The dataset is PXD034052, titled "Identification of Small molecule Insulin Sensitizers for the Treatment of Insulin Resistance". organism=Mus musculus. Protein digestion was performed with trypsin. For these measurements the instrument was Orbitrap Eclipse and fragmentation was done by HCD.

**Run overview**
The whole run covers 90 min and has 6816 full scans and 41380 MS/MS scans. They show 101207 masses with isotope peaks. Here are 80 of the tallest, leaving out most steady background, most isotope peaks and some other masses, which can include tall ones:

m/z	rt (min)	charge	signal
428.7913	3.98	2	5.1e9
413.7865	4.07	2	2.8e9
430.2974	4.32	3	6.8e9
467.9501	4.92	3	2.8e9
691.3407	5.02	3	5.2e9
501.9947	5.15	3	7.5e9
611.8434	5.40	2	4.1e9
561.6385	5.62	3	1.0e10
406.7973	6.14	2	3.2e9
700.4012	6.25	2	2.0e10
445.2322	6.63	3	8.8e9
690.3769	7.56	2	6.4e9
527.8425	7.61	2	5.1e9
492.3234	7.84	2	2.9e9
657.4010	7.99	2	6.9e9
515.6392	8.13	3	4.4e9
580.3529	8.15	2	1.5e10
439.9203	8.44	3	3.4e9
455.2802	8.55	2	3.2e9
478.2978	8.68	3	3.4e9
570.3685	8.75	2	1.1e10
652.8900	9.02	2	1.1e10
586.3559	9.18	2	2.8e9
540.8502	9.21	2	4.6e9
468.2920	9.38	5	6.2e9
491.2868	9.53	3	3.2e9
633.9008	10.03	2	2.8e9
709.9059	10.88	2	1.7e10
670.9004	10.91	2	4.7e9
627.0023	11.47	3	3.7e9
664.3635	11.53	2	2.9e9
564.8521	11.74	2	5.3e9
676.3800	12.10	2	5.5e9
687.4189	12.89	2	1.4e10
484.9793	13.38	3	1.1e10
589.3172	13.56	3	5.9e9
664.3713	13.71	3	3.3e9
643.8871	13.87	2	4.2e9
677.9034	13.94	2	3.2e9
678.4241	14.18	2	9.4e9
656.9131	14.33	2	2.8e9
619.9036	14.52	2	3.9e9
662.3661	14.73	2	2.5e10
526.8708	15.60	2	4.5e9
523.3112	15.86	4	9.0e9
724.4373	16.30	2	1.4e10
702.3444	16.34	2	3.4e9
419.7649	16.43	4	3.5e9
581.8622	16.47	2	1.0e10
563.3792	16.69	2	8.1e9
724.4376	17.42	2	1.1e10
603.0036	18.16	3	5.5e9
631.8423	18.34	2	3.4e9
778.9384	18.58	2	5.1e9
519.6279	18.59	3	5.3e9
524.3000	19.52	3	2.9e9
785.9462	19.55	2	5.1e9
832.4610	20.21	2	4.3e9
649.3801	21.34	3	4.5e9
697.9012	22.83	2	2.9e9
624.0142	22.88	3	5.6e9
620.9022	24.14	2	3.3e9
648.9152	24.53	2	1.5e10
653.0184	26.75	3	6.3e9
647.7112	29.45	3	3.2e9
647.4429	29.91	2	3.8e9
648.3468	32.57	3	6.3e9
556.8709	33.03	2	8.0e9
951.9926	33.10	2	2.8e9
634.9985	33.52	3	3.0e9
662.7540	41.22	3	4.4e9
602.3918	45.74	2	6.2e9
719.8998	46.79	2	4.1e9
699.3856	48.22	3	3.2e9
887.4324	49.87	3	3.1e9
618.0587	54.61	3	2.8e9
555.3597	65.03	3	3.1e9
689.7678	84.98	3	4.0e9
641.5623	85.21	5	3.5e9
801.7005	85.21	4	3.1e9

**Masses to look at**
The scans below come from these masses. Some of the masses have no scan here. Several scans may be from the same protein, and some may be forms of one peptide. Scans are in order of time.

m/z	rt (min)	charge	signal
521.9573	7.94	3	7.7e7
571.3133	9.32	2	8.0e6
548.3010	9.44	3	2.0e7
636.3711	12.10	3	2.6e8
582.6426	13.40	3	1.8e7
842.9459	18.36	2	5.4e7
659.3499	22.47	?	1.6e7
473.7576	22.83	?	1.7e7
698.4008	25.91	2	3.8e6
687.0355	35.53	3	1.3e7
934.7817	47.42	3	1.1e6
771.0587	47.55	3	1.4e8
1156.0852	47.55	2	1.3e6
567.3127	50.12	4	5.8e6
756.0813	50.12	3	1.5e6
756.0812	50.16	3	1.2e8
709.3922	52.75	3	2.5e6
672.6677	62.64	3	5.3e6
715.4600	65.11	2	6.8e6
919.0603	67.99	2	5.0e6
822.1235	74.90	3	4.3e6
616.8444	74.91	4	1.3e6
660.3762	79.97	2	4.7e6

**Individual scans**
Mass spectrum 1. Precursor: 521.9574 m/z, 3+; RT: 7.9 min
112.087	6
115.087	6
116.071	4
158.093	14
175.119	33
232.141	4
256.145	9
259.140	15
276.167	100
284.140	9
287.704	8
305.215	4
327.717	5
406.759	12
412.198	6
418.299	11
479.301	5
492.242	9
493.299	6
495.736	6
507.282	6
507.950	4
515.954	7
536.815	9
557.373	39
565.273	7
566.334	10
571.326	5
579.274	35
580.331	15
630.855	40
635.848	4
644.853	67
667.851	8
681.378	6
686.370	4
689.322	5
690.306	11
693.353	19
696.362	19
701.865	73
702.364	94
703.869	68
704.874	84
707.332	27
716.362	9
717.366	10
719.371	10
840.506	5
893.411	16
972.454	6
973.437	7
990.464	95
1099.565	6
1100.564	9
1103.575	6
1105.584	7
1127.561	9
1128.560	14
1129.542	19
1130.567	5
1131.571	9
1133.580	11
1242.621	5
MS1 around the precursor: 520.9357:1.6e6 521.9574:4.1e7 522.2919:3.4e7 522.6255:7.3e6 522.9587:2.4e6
Peak labels: y_2 = 276.167; y_8 = 990.464; b_8++ = 644.853; b_2-NH3 = 557.373; y_5 = 579.274; y_1 = 175.119; y_6 = 707.332; y_9-NH3 = 1129.542; y_7 = 893.411; y_2-NH3 = 259.140; b_7++ = 580.331; y_1-NH3 = 158.093; y_9-H2O = 1128.560; b_1 = 418.299; y_6-NH3 = 690.306; b_6++ = 536.815; internal PW-CO = 256.145; y_4 = 492.242; internal PW = 284.140; b_2++ = 287.704; y_9-NH3++ = 565.273; precursor-H2O+++ = 515.954; y_8-NH3 = 973.437; y_8-H2O = 972.454; internal PWQ = 412.198; b_5++ = 493.299; y_8++ = 495.736; imm R-NH3 = 112.087; b_7-H2O++ = 571.326; b_4-NH3 = 840.506; y_6-H2O = 689.322; b_3-NH3++ = 327.717; tag ion = 305.215; b_8-H2O++ = 635.848; b_9-H2O++ = 686.370
Top hit: [TMTpro]-LRPWQSSETR
Estimated probability: 0.99
From: Splicing factor 1 (Sf1, Q64213)

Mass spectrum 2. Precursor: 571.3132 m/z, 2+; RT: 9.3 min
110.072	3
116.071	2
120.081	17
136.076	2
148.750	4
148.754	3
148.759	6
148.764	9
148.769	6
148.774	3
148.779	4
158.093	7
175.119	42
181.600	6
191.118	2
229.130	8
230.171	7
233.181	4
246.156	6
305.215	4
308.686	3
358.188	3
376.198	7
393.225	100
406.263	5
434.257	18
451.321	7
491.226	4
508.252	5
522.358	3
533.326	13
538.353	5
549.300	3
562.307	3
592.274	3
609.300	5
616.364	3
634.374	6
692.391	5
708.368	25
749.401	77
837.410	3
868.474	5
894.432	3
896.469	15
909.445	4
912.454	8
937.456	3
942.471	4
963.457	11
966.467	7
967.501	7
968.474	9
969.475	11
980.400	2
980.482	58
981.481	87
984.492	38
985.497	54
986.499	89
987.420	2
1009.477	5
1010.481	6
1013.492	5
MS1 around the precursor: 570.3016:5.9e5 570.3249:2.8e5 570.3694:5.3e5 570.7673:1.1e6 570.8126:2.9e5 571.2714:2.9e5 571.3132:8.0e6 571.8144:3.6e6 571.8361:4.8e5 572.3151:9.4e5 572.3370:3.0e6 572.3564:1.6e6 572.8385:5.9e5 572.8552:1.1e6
Peak labels: y_3 = 393.225; b_4 = 749.401; y_1 = 175.119; y_6 = 708.368; b_1 = 434.257; imm F = 120.081; b_5 = 896.469; b_2 = 533.326; y_2-NH3 = 229.130; y_1-NH3 = 158.093; y_3-NH3 = 376.198; b_6 = 967.501; y_2 = 246.156; b_3 = 634.374; y_4 = 508.252; a_5 = 868.474; a_1 = 406.263; y_5 = 609.300; tag ion = 305.215; y_4-NH3 = 491.226; precursor-H2O++ = 562.307; y_5-NH3 = 592.274; b_3-H2O = 616.364
Top hit: [TMTpro]-EVTDFAR
Estimated probability: 0.99
From: Large ribosomal subunit protein mL43 (Mrpl43, Q99N89)

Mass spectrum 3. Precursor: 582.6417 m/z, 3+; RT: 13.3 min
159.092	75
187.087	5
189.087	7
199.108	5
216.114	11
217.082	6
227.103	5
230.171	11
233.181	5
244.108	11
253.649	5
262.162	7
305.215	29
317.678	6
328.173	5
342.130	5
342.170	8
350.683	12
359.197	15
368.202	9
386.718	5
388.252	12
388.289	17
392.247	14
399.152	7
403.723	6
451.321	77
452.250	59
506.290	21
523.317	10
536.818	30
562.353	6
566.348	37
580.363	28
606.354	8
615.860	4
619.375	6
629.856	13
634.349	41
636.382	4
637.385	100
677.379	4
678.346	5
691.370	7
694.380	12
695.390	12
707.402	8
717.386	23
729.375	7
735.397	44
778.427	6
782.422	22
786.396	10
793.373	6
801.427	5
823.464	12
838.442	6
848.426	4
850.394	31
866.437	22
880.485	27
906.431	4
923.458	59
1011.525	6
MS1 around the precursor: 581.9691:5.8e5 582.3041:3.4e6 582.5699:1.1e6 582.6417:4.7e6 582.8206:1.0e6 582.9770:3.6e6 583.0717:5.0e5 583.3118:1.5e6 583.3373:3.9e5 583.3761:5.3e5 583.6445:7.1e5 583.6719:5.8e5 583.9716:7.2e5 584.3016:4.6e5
Peak labels: y_3 = 637.385; y_1 = 451.321; imm W = 159.092; b_6 = 923.458; b_4 = 735.397; b_3 = 634.349; tag ion = 305.215; y_2 = 580.363; y_5 = 880.485; b_4-H2O = 717.386; b_5 = 866.437; b_2 = 506.290; b_1 = 392.247; y_4 = 823.464; internal GW = 244.108; internal GW-CO = 216.114; a_4 = 707.402; a_3 = 606.354; a_5 = 838.442; y_2-H2O = 562.353; y_3-H2O = 619.375; y_6 = 1011.525; y_4-NH3++ = 403.723; b_5-H2O = 848.426; b_6-NH3 = 906.431
Top hit: [TMTpro]-SNQTMGWGEK[TMTpro]
Estimated probability: 0.99
From: Mitogen-activated protein kinase kinase kinase kinase 4 (Map4k4, P97820)
Likely also present: [TMTpro]-M[Oxidation]PEDGLSEDK[TMTpro], 3+, precursor 582.30. Ions: y_2 = 566.348; b_3 = 678.346; y_3 = 695.390; y_4 = 782.422; b_4 = 793.373; b_5 = 850.394

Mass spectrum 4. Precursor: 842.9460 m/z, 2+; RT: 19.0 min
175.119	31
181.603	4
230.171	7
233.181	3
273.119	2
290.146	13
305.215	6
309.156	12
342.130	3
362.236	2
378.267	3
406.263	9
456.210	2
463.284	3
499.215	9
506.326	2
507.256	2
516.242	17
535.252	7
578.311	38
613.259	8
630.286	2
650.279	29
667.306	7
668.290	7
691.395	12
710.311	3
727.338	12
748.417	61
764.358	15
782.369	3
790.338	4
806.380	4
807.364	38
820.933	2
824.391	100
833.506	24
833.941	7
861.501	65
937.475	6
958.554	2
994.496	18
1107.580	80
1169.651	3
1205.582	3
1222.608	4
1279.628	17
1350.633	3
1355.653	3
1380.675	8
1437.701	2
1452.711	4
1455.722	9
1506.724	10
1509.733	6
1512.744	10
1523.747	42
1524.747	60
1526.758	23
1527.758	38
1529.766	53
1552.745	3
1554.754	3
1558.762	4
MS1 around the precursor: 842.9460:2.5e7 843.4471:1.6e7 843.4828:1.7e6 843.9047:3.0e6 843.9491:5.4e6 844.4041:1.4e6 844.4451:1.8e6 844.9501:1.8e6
Peak labels: y_7 = 824.391; y_10 = 1107.580; b_6 = 861.501; b_5 = 748.417; b_3 = 578.311; y_7-NH3 = 807.364; y_1 = 175.119; internal PPNPED = 650.279; a_6 = 833.506; y_9 = 994.496; y_12 = 1279.628; y_4 = 516.242; y_2 = 290.146; y_6 = 727.338; b_4 = 691.395; internal PPN = 309.156; b_1 = 406.263; y_4-NH3 = 499.215; y_5-NH3 = 613.259; internal PPNPE = 535.252; precursor-H2O++ = 833.941; y_8 = 937.475; tag ion = 305.215; y_11 = 1222.608; y_7-H2O = 806.380; internal PED = 342.130; a_1 = 378.267; b_2 = 463.284; y_6-NH3 = 710.311; y_11-NH3 = 1205.582; b_9 = 1169.651; y_5 = 630.286; y_2-NH3 = 273.119; b_7 = 958.554
Top hit: [TMTpro]-TGDLGIPPNPEDR
Estimated probability: 0.99
From: Splicing factor 1 (Sf1, Q64213)

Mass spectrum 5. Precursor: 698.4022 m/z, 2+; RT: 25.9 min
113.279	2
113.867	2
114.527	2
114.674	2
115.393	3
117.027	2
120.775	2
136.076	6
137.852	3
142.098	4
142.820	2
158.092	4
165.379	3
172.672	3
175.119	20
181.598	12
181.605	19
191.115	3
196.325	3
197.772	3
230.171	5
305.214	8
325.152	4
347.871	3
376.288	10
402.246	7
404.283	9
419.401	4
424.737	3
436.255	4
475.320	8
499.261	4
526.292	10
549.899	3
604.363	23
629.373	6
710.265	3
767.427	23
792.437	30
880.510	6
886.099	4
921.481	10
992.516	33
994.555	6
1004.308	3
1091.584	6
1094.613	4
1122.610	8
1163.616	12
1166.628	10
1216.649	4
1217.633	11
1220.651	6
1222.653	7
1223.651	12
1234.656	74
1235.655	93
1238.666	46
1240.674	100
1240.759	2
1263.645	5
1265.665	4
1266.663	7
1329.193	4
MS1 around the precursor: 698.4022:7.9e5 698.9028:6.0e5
Peak labels: y_9 = 992.516; y_7 = 792.437; b_4 = 767.427; b_3 = 604.363; y_1 = 175.119; y_8 = 921.481; a_1 = 376.288; b_1 = 404.283; b_2 = 475.320; b_8 = 1122.610; tag ion = 305.214; y_4 = 402.246; imm Y = 136.076; b_5 = 880.510; b_6 = 994.555; y_6 = 629.373; y_1-NH3 = 158.092; a_8 = 1094.613; y_5-NH3 = 499.261
Top hit: [TMTpro]-VAEYLNGAVR
Estimated probability: 0.99
From: Large ribosomal subunit protein mL43 (Mrpl43, Q99N89)

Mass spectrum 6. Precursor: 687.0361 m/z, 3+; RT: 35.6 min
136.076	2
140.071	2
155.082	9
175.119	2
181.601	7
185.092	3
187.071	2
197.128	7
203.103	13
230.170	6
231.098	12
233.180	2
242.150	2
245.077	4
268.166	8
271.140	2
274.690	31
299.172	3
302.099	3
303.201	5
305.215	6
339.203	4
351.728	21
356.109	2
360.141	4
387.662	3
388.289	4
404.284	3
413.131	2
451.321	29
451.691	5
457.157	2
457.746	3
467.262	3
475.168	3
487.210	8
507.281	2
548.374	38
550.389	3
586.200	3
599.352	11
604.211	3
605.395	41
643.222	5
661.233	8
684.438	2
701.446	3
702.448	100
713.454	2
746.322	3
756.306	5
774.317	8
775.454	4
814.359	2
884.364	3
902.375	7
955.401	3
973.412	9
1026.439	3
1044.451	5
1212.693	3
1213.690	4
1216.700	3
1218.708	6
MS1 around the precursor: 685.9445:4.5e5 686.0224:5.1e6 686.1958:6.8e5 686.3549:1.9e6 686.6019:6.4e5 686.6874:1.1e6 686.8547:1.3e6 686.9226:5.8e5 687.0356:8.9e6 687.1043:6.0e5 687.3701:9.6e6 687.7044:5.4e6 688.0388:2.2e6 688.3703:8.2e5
Peak labels: y_4 = 702.448; y_3 = 605.395; y_2 = 548.374; y_2++ = 274.690; y_1 = 451.321; y_4++ = 351.728; a_2 = 203.103; b_2 = 231.098; internal PG = 155.082; b_9 = 973.412; b_6 = 661.233; b_7 = 774.317; b_8 = 902.375; internal VP = 197.128; tag ion = 305.215; y_3++ = 303.201; b_10 = 1044.451; b_6-H2O = 643.222; b_7-H2O = 756.306; b_3 = 360.141; internal ED = 245.077; b_10-H2O = 1026.439; b_4 = 475.168; b_9-H2O = 955.401; b_8-H2O = 884.364; a_7 = 746.322; internal DEG = 302.099; b_5-H2O = 586.200; b_5 = 604.211; internal GLQ = 299.172; internal QAA = 271.140; y_4-H2O = 684.438; b_4-H2O = 457.157; internal EG = 187.071; internal LQ = 242.150
Top hit: TEEDEGLQAALTVPGPK[TMTpro]
Estimated probability: 0.99
From: Nestin (Nes, Q6P5H2)

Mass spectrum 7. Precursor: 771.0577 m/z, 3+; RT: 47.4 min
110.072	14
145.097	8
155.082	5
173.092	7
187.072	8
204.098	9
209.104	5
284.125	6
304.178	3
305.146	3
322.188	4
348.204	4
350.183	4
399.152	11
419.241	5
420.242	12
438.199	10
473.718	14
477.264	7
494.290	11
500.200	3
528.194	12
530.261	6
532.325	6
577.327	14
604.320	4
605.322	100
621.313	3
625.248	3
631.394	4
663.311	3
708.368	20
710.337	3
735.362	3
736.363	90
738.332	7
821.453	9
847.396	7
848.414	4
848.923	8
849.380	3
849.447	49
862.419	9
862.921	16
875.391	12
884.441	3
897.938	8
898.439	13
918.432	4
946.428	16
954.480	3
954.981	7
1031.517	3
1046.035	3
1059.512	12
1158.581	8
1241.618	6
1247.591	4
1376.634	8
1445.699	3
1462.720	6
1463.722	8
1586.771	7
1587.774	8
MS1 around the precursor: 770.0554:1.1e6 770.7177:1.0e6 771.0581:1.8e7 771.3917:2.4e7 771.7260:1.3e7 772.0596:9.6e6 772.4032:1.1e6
Peak labels: b_3 = 605.322; b_4 = 736.363; b_5 = 849.447; y_7-NH3 = 708.368; b_13++ M+1 = 862.921; imm H = 110.072; a_3 = 577.327; b_14++ M+1 = 898.439; internal PGEDE = 528.194; b_1 = 420.242; internal PGED = 399.152; y_2 = 204.098; y_8-NH3 = 821.453; b_13++ = 862.419; b_12 M+1 = 1587.774; y_14 M+1 = 1463.722; b_14++ = 897.938; y_2-NH3 = 187.072; internal TA-CO = 145.097; b_10 = 1376.634; b_2 = 477.264; internal TA = 173.092; b_15++ M+1 = 954.981; b_12 = 1586.771; internal PLHAL = 532.325; internal PGE = 284.125; y_14 = 1462.720; internal PLHA = 419.241; internal HA = 209.104; internal PG = 155.082; internal LHA = 322.188; internal PLH = 348.204; b_9 = 1247.591; internal PLHALV = 631.394; y_3 = 305.146; b_15++ = 954.480; y_14-NH3 = 1445.699; internal PGEDEP = 625.248
Top hit: [TMTpro]-DGQMLPGEDEPLHALVTAN
Estimated probability: 0.99
From: Splicing factor 1 (Sf1, Q64213)

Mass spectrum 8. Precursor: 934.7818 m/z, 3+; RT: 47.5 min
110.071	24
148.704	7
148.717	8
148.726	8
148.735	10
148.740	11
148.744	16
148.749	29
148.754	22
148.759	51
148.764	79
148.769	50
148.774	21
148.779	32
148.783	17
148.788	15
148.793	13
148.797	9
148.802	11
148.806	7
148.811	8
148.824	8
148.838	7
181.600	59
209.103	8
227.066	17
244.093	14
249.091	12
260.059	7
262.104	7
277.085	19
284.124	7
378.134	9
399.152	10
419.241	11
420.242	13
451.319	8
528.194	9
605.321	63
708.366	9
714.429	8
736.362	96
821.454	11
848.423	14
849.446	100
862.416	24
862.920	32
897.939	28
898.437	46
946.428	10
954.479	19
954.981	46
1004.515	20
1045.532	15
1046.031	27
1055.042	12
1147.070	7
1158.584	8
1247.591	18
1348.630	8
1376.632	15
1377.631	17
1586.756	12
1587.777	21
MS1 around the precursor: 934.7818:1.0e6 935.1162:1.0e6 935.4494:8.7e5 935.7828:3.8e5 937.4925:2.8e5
Relative to scan 7, the neutral mass is about 491.17 Da heavier. Shared peaks include scan 7's b_4, b_5, b_9, b_10, b_12, b_13++, b_14++ and b_15++.
Peak labels: b_5 = 849.446; b_4 = 736.362; b_3 = 605.321; b_14++ M+1 = 898.437; b_13++ M+1 = 862.920; b_14++ = 897.939; b_17-NH3++ = 1046.031; imm H = 110.071; b_13++ = 862.416; b_15++ = 954.479; b_9 = 1247.591; b_10 M+1 = 1377.631; b_17-H2O++ = 1045.532; b_10 = 1376.632; y_2-H2O = 244.093; b_1 = 420.242; b_12 = 1586.756; internal PLHA = 419.241; a_5 = 821.454; internal PGED = 399.152; a_4 = 708.366; internal PGEDE = 528.194; internal TM[Oxidation]E = 378.134; a_10 = 1348.630; y_2 = 262.104; b_19++ = 1147.070; internal PGE = 284.124
Top hit: [TMTpro]-DGQMLPGEDEPLHALVTANTM[Oxidation]EN
Estimated probability: 0.99
From: Splicing factor 1 (Sf1, Q64213)

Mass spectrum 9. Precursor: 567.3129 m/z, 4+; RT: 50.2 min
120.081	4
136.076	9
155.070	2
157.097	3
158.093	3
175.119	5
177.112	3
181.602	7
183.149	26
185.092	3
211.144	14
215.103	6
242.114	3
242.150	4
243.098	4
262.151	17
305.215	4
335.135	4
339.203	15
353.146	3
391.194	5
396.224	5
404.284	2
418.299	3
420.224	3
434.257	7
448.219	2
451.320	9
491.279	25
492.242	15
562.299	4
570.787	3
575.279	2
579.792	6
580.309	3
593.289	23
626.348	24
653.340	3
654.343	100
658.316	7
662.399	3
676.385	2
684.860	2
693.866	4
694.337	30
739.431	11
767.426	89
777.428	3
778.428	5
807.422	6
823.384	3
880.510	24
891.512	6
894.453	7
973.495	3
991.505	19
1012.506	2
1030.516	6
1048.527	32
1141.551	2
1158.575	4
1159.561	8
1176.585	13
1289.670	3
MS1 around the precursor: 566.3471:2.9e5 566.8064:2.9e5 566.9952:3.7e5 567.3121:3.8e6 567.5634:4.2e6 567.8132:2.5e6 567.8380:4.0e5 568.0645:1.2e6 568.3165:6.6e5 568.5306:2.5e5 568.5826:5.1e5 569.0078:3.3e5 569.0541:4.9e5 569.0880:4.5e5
Peak labels: b_3 = 654.343; b_4 = 767.426; y_10 = 1048.527; y_6 = 694.337; internal IP-CO = 183.149; b_2 = 491.279; a_3 = 626.348; b_5 = 880.510; y_5 = 593.289; y_9 = 991.505; y_2 = 262.151; internal PLQ = 339.203; y_4 = 492.242; internal IP = 211.144; y_11 = 1176.585; a_4 = 739.431; imm Y = 136.076; y_11-NH3 = 1159.561; y_8 = 894.453; b_1 = 434.257; y_7 = 807.422; y_11-H2O++ = 579.792; y_10-H2O = 1030.516; y_3 = 391.194; y_1 = 175.119; internal PLQG = 396.224; tag ion = 305.215; y_11-H2O = 1158.575; y_13++ = 693.866; internal LQ = 242.150; y_9-H2O = 973.495; internal PS-CO = 157.097; internal PS = 185.092; internal PLQGPS = 580.309; y_1-NH3 = 158.093; internal GPS = 242.114; y_12 = 1289.670; y_5-H2O = 575.279; y_13-H2O++ = 684.860
Top hit: [TMTpro]-EGYIIPLQGPSLTTTESR
Estimated probability: 0.99
From: Lysosomal alpha-glucosidase (Gaa, P70699)

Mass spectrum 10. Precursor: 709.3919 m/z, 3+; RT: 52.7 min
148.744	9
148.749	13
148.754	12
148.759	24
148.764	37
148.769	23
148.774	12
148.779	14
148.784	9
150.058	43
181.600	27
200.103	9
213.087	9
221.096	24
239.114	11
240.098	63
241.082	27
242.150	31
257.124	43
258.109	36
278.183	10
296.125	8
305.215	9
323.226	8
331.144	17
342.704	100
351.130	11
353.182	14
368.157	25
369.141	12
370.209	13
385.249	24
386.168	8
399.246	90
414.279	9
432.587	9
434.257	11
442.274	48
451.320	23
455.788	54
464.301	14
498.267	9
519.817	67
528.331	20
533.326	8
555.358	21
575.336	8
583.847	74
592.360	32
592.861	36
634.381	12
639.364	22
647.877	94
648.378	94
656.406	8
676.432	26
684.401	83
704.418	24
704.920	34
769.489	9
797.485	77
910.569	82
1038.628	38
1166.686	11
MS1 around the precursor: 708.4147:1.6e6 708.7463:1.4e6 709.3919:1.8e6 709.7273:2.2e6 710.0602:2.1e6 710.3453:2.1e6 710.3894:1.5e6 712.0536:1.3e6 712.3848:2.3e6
Peak labels: b_3++ = 342.704; b_8++ M+1 = 648.378; b_8++ = 647.877; b_4++ = 399.246; b_3 = 684.401; b_5 = 910.569; b_4 = 797.485; b_7++ = 583.847; b_6++ = 519.817; internal QE-H2O = 240.098; b_5++ = 455.788; b_1 = 442.274; internal QQ = 257.124; y_1 = 150.058; b_6 = 1038.628; internal QE = 258.109; b_9++ M+1 = 704.920; internal LQ = 242.150; internal QEQ-H2O = 368.157; b_9++ = 704.418; y_2 = 221.096; b_8-NH3++ = 639.364; b_2 = 555.358; y_3-H2O = 331.144; internal LQQ = 370.209; b_7 = 1166.686; b_2++ = 278.183; tag ion = 305.215; a_4 = 769.489; a_1 = 414.279; internal LQQQ = 498.267; internal QA = 200.103; b_7-NH3++ = 575.336; a_3 = 656.406; internal QEQ = 386.168
Top hit: [TMTpro]-HLEILQQQLLQEQAM
Estimated probability: 0.99
From: Mitogen-activated protein kinase kinase kinase kinase 4 (Map4k4, P97820)

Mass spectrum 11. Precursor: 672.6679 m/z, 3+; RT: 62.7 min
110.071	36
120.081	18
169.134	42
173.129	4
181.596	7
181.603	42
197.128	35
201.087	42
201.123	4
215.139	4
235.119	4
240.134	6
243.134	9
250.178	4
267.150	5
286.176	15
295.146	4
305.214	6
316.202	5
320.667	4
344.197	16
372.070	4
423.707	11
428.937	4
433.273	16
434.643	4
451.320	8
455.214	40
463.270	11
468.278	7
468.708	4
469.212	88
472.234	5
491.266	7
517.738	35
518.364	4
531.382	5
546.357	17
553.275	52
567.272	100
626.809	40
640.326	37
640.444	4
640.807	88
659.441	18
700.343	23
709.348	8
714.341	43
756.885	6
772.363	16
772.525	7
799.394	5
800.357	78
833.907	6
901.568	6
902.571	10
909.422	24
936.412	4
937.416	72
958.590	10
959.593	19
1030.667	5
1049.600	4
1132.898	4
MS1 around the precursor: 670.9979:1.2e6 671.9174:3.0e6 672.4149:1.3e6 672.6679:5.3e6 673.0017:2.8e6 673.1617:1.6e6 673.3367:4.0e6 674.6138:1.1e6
Peak labels: b_7++ = 567.272; b_8++ = 640.807; b_5++ = 469.212; b_4 = 800.357; b_5 = 937.416; b_9++ = 714.341; y_2-H2O = 201.087; internal PV-CO = 169.134; b_3 = 640.326; imm H = 110.071; b_6++ = 517.738; internal PV = 197.128; a_5 = 909.422; imm F = 120.081; a_4 = 772.363; internal PVF = 344.197; internal LE = 243.134; b_1 = 468.278; internal PVFF = 491.266; b_12-H2O++ = 833.907; tag ion = 305.214; b_11++ = 799.394; internal FF-CO = 267.150; internal SL = 201.123; internal LE-CO = 215.139; internal FF = 295.146; internal SL-CO = 173.129; internal HP = 235.119
Top hit: [TMTpro]-YGDC[Carbamidomethyl]HPVFFIGSLEA
Estimated probability: 0.99
From: FAS-associated factor 1 (Faf1, P54731)

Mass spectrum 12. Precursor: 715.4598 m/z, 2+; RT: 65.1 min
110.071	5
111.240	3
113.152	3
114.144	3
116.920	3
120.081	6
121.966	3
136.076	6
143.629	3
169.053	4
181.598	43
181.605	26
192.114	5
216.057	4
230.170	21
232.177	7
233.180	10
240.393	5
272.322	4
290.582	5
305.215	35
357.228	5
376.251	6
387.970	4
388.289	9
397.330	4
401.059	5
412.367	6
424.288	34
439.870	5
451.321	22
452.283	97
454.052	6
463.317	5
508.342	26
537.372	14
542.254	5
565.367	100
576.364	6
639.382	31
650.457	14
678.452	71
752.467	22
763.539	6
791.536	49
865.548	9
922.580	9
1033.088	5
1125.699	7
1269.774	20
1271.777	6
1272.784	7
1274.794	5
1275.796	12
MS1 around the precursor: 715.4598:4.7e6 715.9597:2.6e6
Peak labels: b_2 = 565.367; b_1 = 452.283; b_3 = 678.452; b_4 = 791.536; tag ion = 305.215; a_1 = 424.288; y_3 = 639.382; y_2 = 508.342; y_1 = 451.321; y_4 = 752.467; a_3 = 650.457; a_2 = 537.372; b_5 = 922.580; y_5 = 865.548; imm F = 120.081; a_4 = 763.539
Top hit: [TMTpro]-FLIIMGK[TMTpro]
Estimated probability: 0.99
From: FAS-associated factor 1 (Faf1, P54731)

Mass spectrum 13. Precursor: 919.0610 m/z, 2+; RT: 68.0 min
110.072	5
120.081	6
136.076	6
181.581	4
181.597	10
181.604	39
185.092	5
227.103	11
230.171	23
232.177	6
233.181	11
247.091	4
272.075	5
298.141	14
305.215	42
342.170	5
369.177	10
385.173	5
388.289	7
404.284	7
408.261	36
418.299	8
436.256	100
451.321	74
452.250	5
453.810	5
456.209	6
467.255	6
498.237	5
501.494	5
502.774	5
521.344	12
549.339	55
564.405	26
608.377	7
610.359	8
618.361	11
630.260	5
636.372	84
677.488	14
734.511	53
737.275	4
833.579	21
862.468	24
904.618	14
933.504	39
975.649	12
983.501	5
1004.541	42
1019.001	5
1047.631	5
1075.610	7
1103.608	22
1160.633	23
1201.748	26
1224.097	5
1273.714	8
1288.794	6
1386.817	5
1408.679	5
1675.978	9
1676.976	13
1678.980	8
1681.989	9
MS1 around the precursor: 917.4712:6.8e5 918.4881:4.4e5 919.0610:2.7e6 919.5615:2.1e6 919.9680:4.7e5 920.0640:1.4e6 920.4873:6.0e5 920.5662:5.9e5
Peak labels: b_1 = 436.256; b_3 = 636.372; y_1 = 451.321; b_2 = 549.339; y_4 = 734.511; tag ion = 305.215; b_7 = 1004.541; b_6 = 933.504; a_1 = 408.261; y_2 = 564.405; y_9 = 1201.748; b_5 = 862.468; b_9 = 1160.633; b_8 = 1103.608; y_5 = 833.579; internal PEA = 298.141; y_3 = 677.488; y_6 = 904.618; a_2 = 521.344; y_7 = 975.649; b_3-H2O = 618.361; internal PE = 227.103; internal PEAA = 369.177; b_10 = 1273.714; a_3 = 608.377; a_8 = 1075.610; internal SPEA = 385.173; internal SP = 185.092
Top hit: [TMTpro]-MLSPEAAVGLLK[TMTpro]
Estimated probability: 0.99
From: Transportin-3 (Tnpo3, Q6P2B1)

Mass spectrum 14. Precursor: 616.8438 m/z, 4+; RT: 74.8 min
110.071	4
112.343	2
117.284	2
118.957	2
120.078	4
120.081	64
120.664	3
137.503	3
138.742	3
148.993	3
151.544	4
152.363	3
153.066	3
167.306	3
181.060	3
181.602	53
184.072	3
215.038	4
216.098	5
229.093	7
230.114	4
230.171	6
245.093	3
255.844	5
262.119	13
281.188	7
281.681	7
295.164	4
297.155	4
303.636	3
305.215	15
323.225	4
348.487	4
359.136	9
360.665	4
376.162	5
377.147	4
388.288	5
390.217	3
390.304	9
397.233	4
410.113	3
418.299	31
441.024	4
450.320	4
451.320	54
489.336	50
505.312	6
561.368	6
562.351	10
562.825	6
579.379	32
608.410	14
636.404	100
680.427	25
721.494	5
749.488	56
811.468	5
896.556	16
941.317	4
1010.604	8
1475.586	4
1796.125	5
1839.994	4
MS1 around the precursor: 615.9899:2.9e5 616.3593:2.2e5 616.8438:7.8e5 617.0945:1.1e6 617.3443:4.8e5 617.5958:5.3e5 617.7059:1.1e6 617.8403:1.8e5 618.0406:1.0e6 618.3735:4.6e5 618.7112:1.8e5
Peak labels: b_3 = 636.404; imm F = 120.081; b_4 = 749.488; y_1 = 451.320; b_2 = 489.336; y_2 = 579.379; b_1 = 418.299; y_3 = 680.427; b_5 = 896.556; tag ion = 305.215; a_3 = 608.410; internal FN = 262.119; y_2-NH3 = 562.351; a_1 = 390.304; b_6 = 1010.604; internal NN = 229.093; y_2-NH3++ = 281.681; y_2-H2O = 561.368; internal SQ = 216.098; y_4 = 811.468; a_4 = 721.494; internal FNN = 376.162; y_4-H2O++ = 397.233; internal TQ = 230.114
Top hit: [TMTpro]-IAFIFNNLSQSNMTQK[TMTpro]
Estimated probability: 0.99
From: CCR4-NOT transcription complex subunit 1 (Cnot1, Q6ZQ08)

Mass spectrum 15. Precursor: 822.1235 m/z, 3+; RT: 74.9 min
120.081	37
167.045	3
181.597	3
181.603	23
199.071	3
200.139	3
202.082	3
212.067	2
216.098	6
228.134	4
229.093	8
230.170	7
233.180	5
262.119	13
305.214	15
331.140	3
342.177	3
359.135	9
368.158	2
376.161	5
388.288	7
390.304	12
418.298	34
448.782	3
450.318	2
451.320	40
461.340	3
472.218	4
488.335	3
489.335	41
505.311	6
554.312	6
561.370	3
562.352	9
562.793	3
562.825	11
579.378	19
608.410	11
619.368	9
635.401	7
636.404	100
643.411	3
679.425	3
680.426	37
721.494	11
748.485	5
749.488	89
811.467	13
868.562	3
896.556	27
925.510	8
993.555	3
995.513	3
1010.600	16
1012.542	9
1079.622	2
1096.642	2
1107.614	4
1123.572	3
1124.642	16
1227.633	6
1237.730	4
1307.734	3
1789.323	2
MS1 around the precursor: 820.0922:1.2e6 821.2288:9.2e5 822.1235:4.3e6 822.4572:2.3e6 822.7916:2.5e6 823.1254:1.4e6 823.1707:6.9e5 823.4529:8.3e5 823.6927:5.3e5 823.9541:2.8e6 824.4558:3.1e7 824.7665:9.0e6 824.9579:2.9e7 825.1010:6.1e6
The same neutral mass as scan 14, in a different charge state and at about the same time. Recurring here: scan 14's b_3, b_4, b_5, b_6, y_1, y_2, y_3 and y_4.
Peak labels: b_3 = 636.404; b_4 = 749.488; b_2 = 489.335; y_1 = 451.320; imm F = 120.081; y_3 = 680.426; b_1 = 418.298; b_5 = 896.556; y_2 = 579.378; b_7 = 1124.642; b_6 = 1010.600; tag ion = 305.214; y_4 = 811.467; internal FN = 262.119; a_1 = 390.304; a_3 = 608.410; a_4 = 721.494; y_2-NH3 = 562.352; y_6 = 1012.542; y_5 = 925.510; internal NN = 229.093; internal SQ = 216.098; y_8 = 1227.633; internal FNN = 376.161; internal NL = 228.134; b_7-NH3 = 1107.614; b_8 = 1237.730; a_5 = 868.562; internal SN = 202.082; y_7-NH3 = 1123.572; internal NL-CO = 200.139; y_2-H2O = 561.370; internal NNL = 342.177; y_6-NH3 = 995.513; a_2 = 461.340; b_9-NH3 = 1307.734; a_7 = 1096.642
Top hit: [TMTpro]-IAFIFNNLSQSNMTQK[TMTpro]
Estimated probability: 0.99
From: CCR4-NOT transcription complex subunit 1 (Cnot1, Q6ZQ08)

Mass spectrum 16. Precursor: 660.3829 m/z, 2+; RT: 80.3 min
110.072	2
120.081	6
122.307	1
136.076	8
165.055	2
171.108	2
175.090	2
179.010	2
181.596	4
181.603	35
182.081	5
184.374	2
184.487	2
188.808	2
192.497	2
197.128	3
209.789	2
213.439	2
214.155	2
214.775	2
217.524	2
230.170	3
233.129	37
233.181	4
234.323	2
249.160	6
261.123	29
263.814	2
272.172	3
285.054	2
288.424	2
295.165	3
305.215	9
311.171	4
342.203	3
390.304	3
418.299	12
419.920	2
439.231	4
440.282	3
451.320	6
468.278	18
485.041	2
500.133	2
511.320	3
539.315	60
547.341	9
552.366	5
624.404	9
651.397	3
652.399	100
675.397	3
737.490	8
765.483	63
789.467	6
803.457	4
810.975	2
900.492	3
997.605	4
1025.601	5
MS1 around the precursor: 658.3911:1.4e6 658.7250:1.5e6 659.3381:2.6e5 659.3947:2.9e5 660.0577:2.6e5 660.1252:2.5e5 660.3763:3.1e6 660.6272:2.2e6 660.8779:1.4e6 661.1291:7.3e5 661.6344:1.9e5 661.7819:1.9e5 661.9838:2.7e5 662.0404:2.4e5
Peak labels: b_3 = 652.399; b_4 = 765.483; b_2 = 539.315; internal PY-CO = 233.129; internal PY = 261.123; b_1 = 468.278; tag ion = 305.215; a_3 = 624.404; a_4 = 737.490; imm Y = 136.076; b_6 = 1025.601; y_1 = 182.081; a_6 = 997.605; a_1 = 440.282; y_2 = 295.165; a_2 = 511.320
Top hit: [TMTpro]-YALLPYLY
Estimated probability: 0.98
From: Lysosomal alpha-glucosidase (Gaa, P70699) (or a close relative)

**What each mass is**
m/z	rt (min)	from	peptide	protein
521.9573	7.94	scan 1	[TMTpro]-LRPWQSSETR	Sf1
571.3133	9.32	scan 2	[TMTpro]-EVTDFAR	Mrpl43
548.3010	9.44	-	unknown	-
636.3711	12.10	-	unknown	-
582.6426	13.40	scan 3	[TMTpro]-SNQTMGWGEK[TMTpro]	Map4k4
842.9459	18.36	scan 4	[TMTpro]-TGDLGIPPNPEDR	Sf1
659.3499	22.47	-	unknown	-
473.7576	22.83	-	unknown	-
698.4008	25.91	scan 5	[TMTpro]-VAEYLNGAVR	Mrpl43
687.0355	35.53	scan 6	TEEDEGLQAALTVPGPK[TMTpro]	Nes
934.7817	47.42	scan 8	[TMTpro]-DGQMLPGEDEPLHALVTANTM[Oxidation]EN	Sf1
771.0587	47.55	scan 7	[TMTpro]-DGQMLPGEDEPLHALVTAN	Sf1
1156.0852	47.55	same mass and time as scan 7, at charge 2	[TMTpro]-DGQMLPGEDEPLHALVTAN	Sf1
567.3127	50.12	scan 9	[TMTpro]-EGYIIPLQGPSLTTTESR	Gaa
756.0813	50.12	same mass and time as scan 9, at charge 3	[TMTpro]-EGYIIPLQGPSLTTTESR	Gaa
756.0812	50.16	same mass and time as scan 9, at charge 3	[TMTpro]-EGYIIPLQGPSLTTTESR	Gaa
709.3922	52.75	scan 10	[TMTpro]-HLEILQQQLLQEQAM	Map4k4
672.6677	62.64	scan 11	[TMTpro]-YGDC[Carbamidomethyl]HPVFFIGSLEA	Faf1
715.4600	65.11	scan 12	[TMTpro]-FLIIMGK[TMTpro]	Faf1
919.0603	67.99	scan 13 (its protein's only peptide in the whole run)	[TMTpro]-MLSPEAAVGLLK[TMTpro]	Tnpo3 (rests on one peptide)
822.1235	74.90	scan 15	[TMTpro]-IAFIFNNLSQSNMTQK[TMTpro]	Cnot1
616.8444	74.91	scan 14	[TMTpro]-IAFIFNNLSQSNMTQK[TMTpro]	Cnot1
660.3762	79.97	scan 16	[TMTpro]-YALLPYLY	Gaa (or a close relative)

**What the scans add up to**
- Scans 1, 4, 7 and 8: 4 peptides of Splicing factor 1 (Sf1, Q64213). These scans cover residues 67-79, 192-214 and 262-271 of its 653 residues.
- Scans 2 and 5: 2 peptides of Large ribosomal subunit protein mL43 (Mrpl43, Q99N89). These scans cover residues 50-56 and 76-85 of its 183 residues.
- Scans 3 and 10: 2 peptides of Mitogen-activated protein kinase kinase kinase kinase 4 (Map4k4, P97820). These scans cover residues 477-491 and 1164-1173 of its 1233 residues.
- Scans 9 and 16: 2 peptides of Lysosomal alpha-glucosidase (Gaa, P70699). These scans cover residues 703-710 and 821-838 of its 953 residues. 1 of the peptides could also come from a close relative.
- Scans 11 and 12: 2 peptides of FAS-associated factor 1 (Faf1, P54731). These scans cover residues 344-358 and 450-456 of its 649 residues.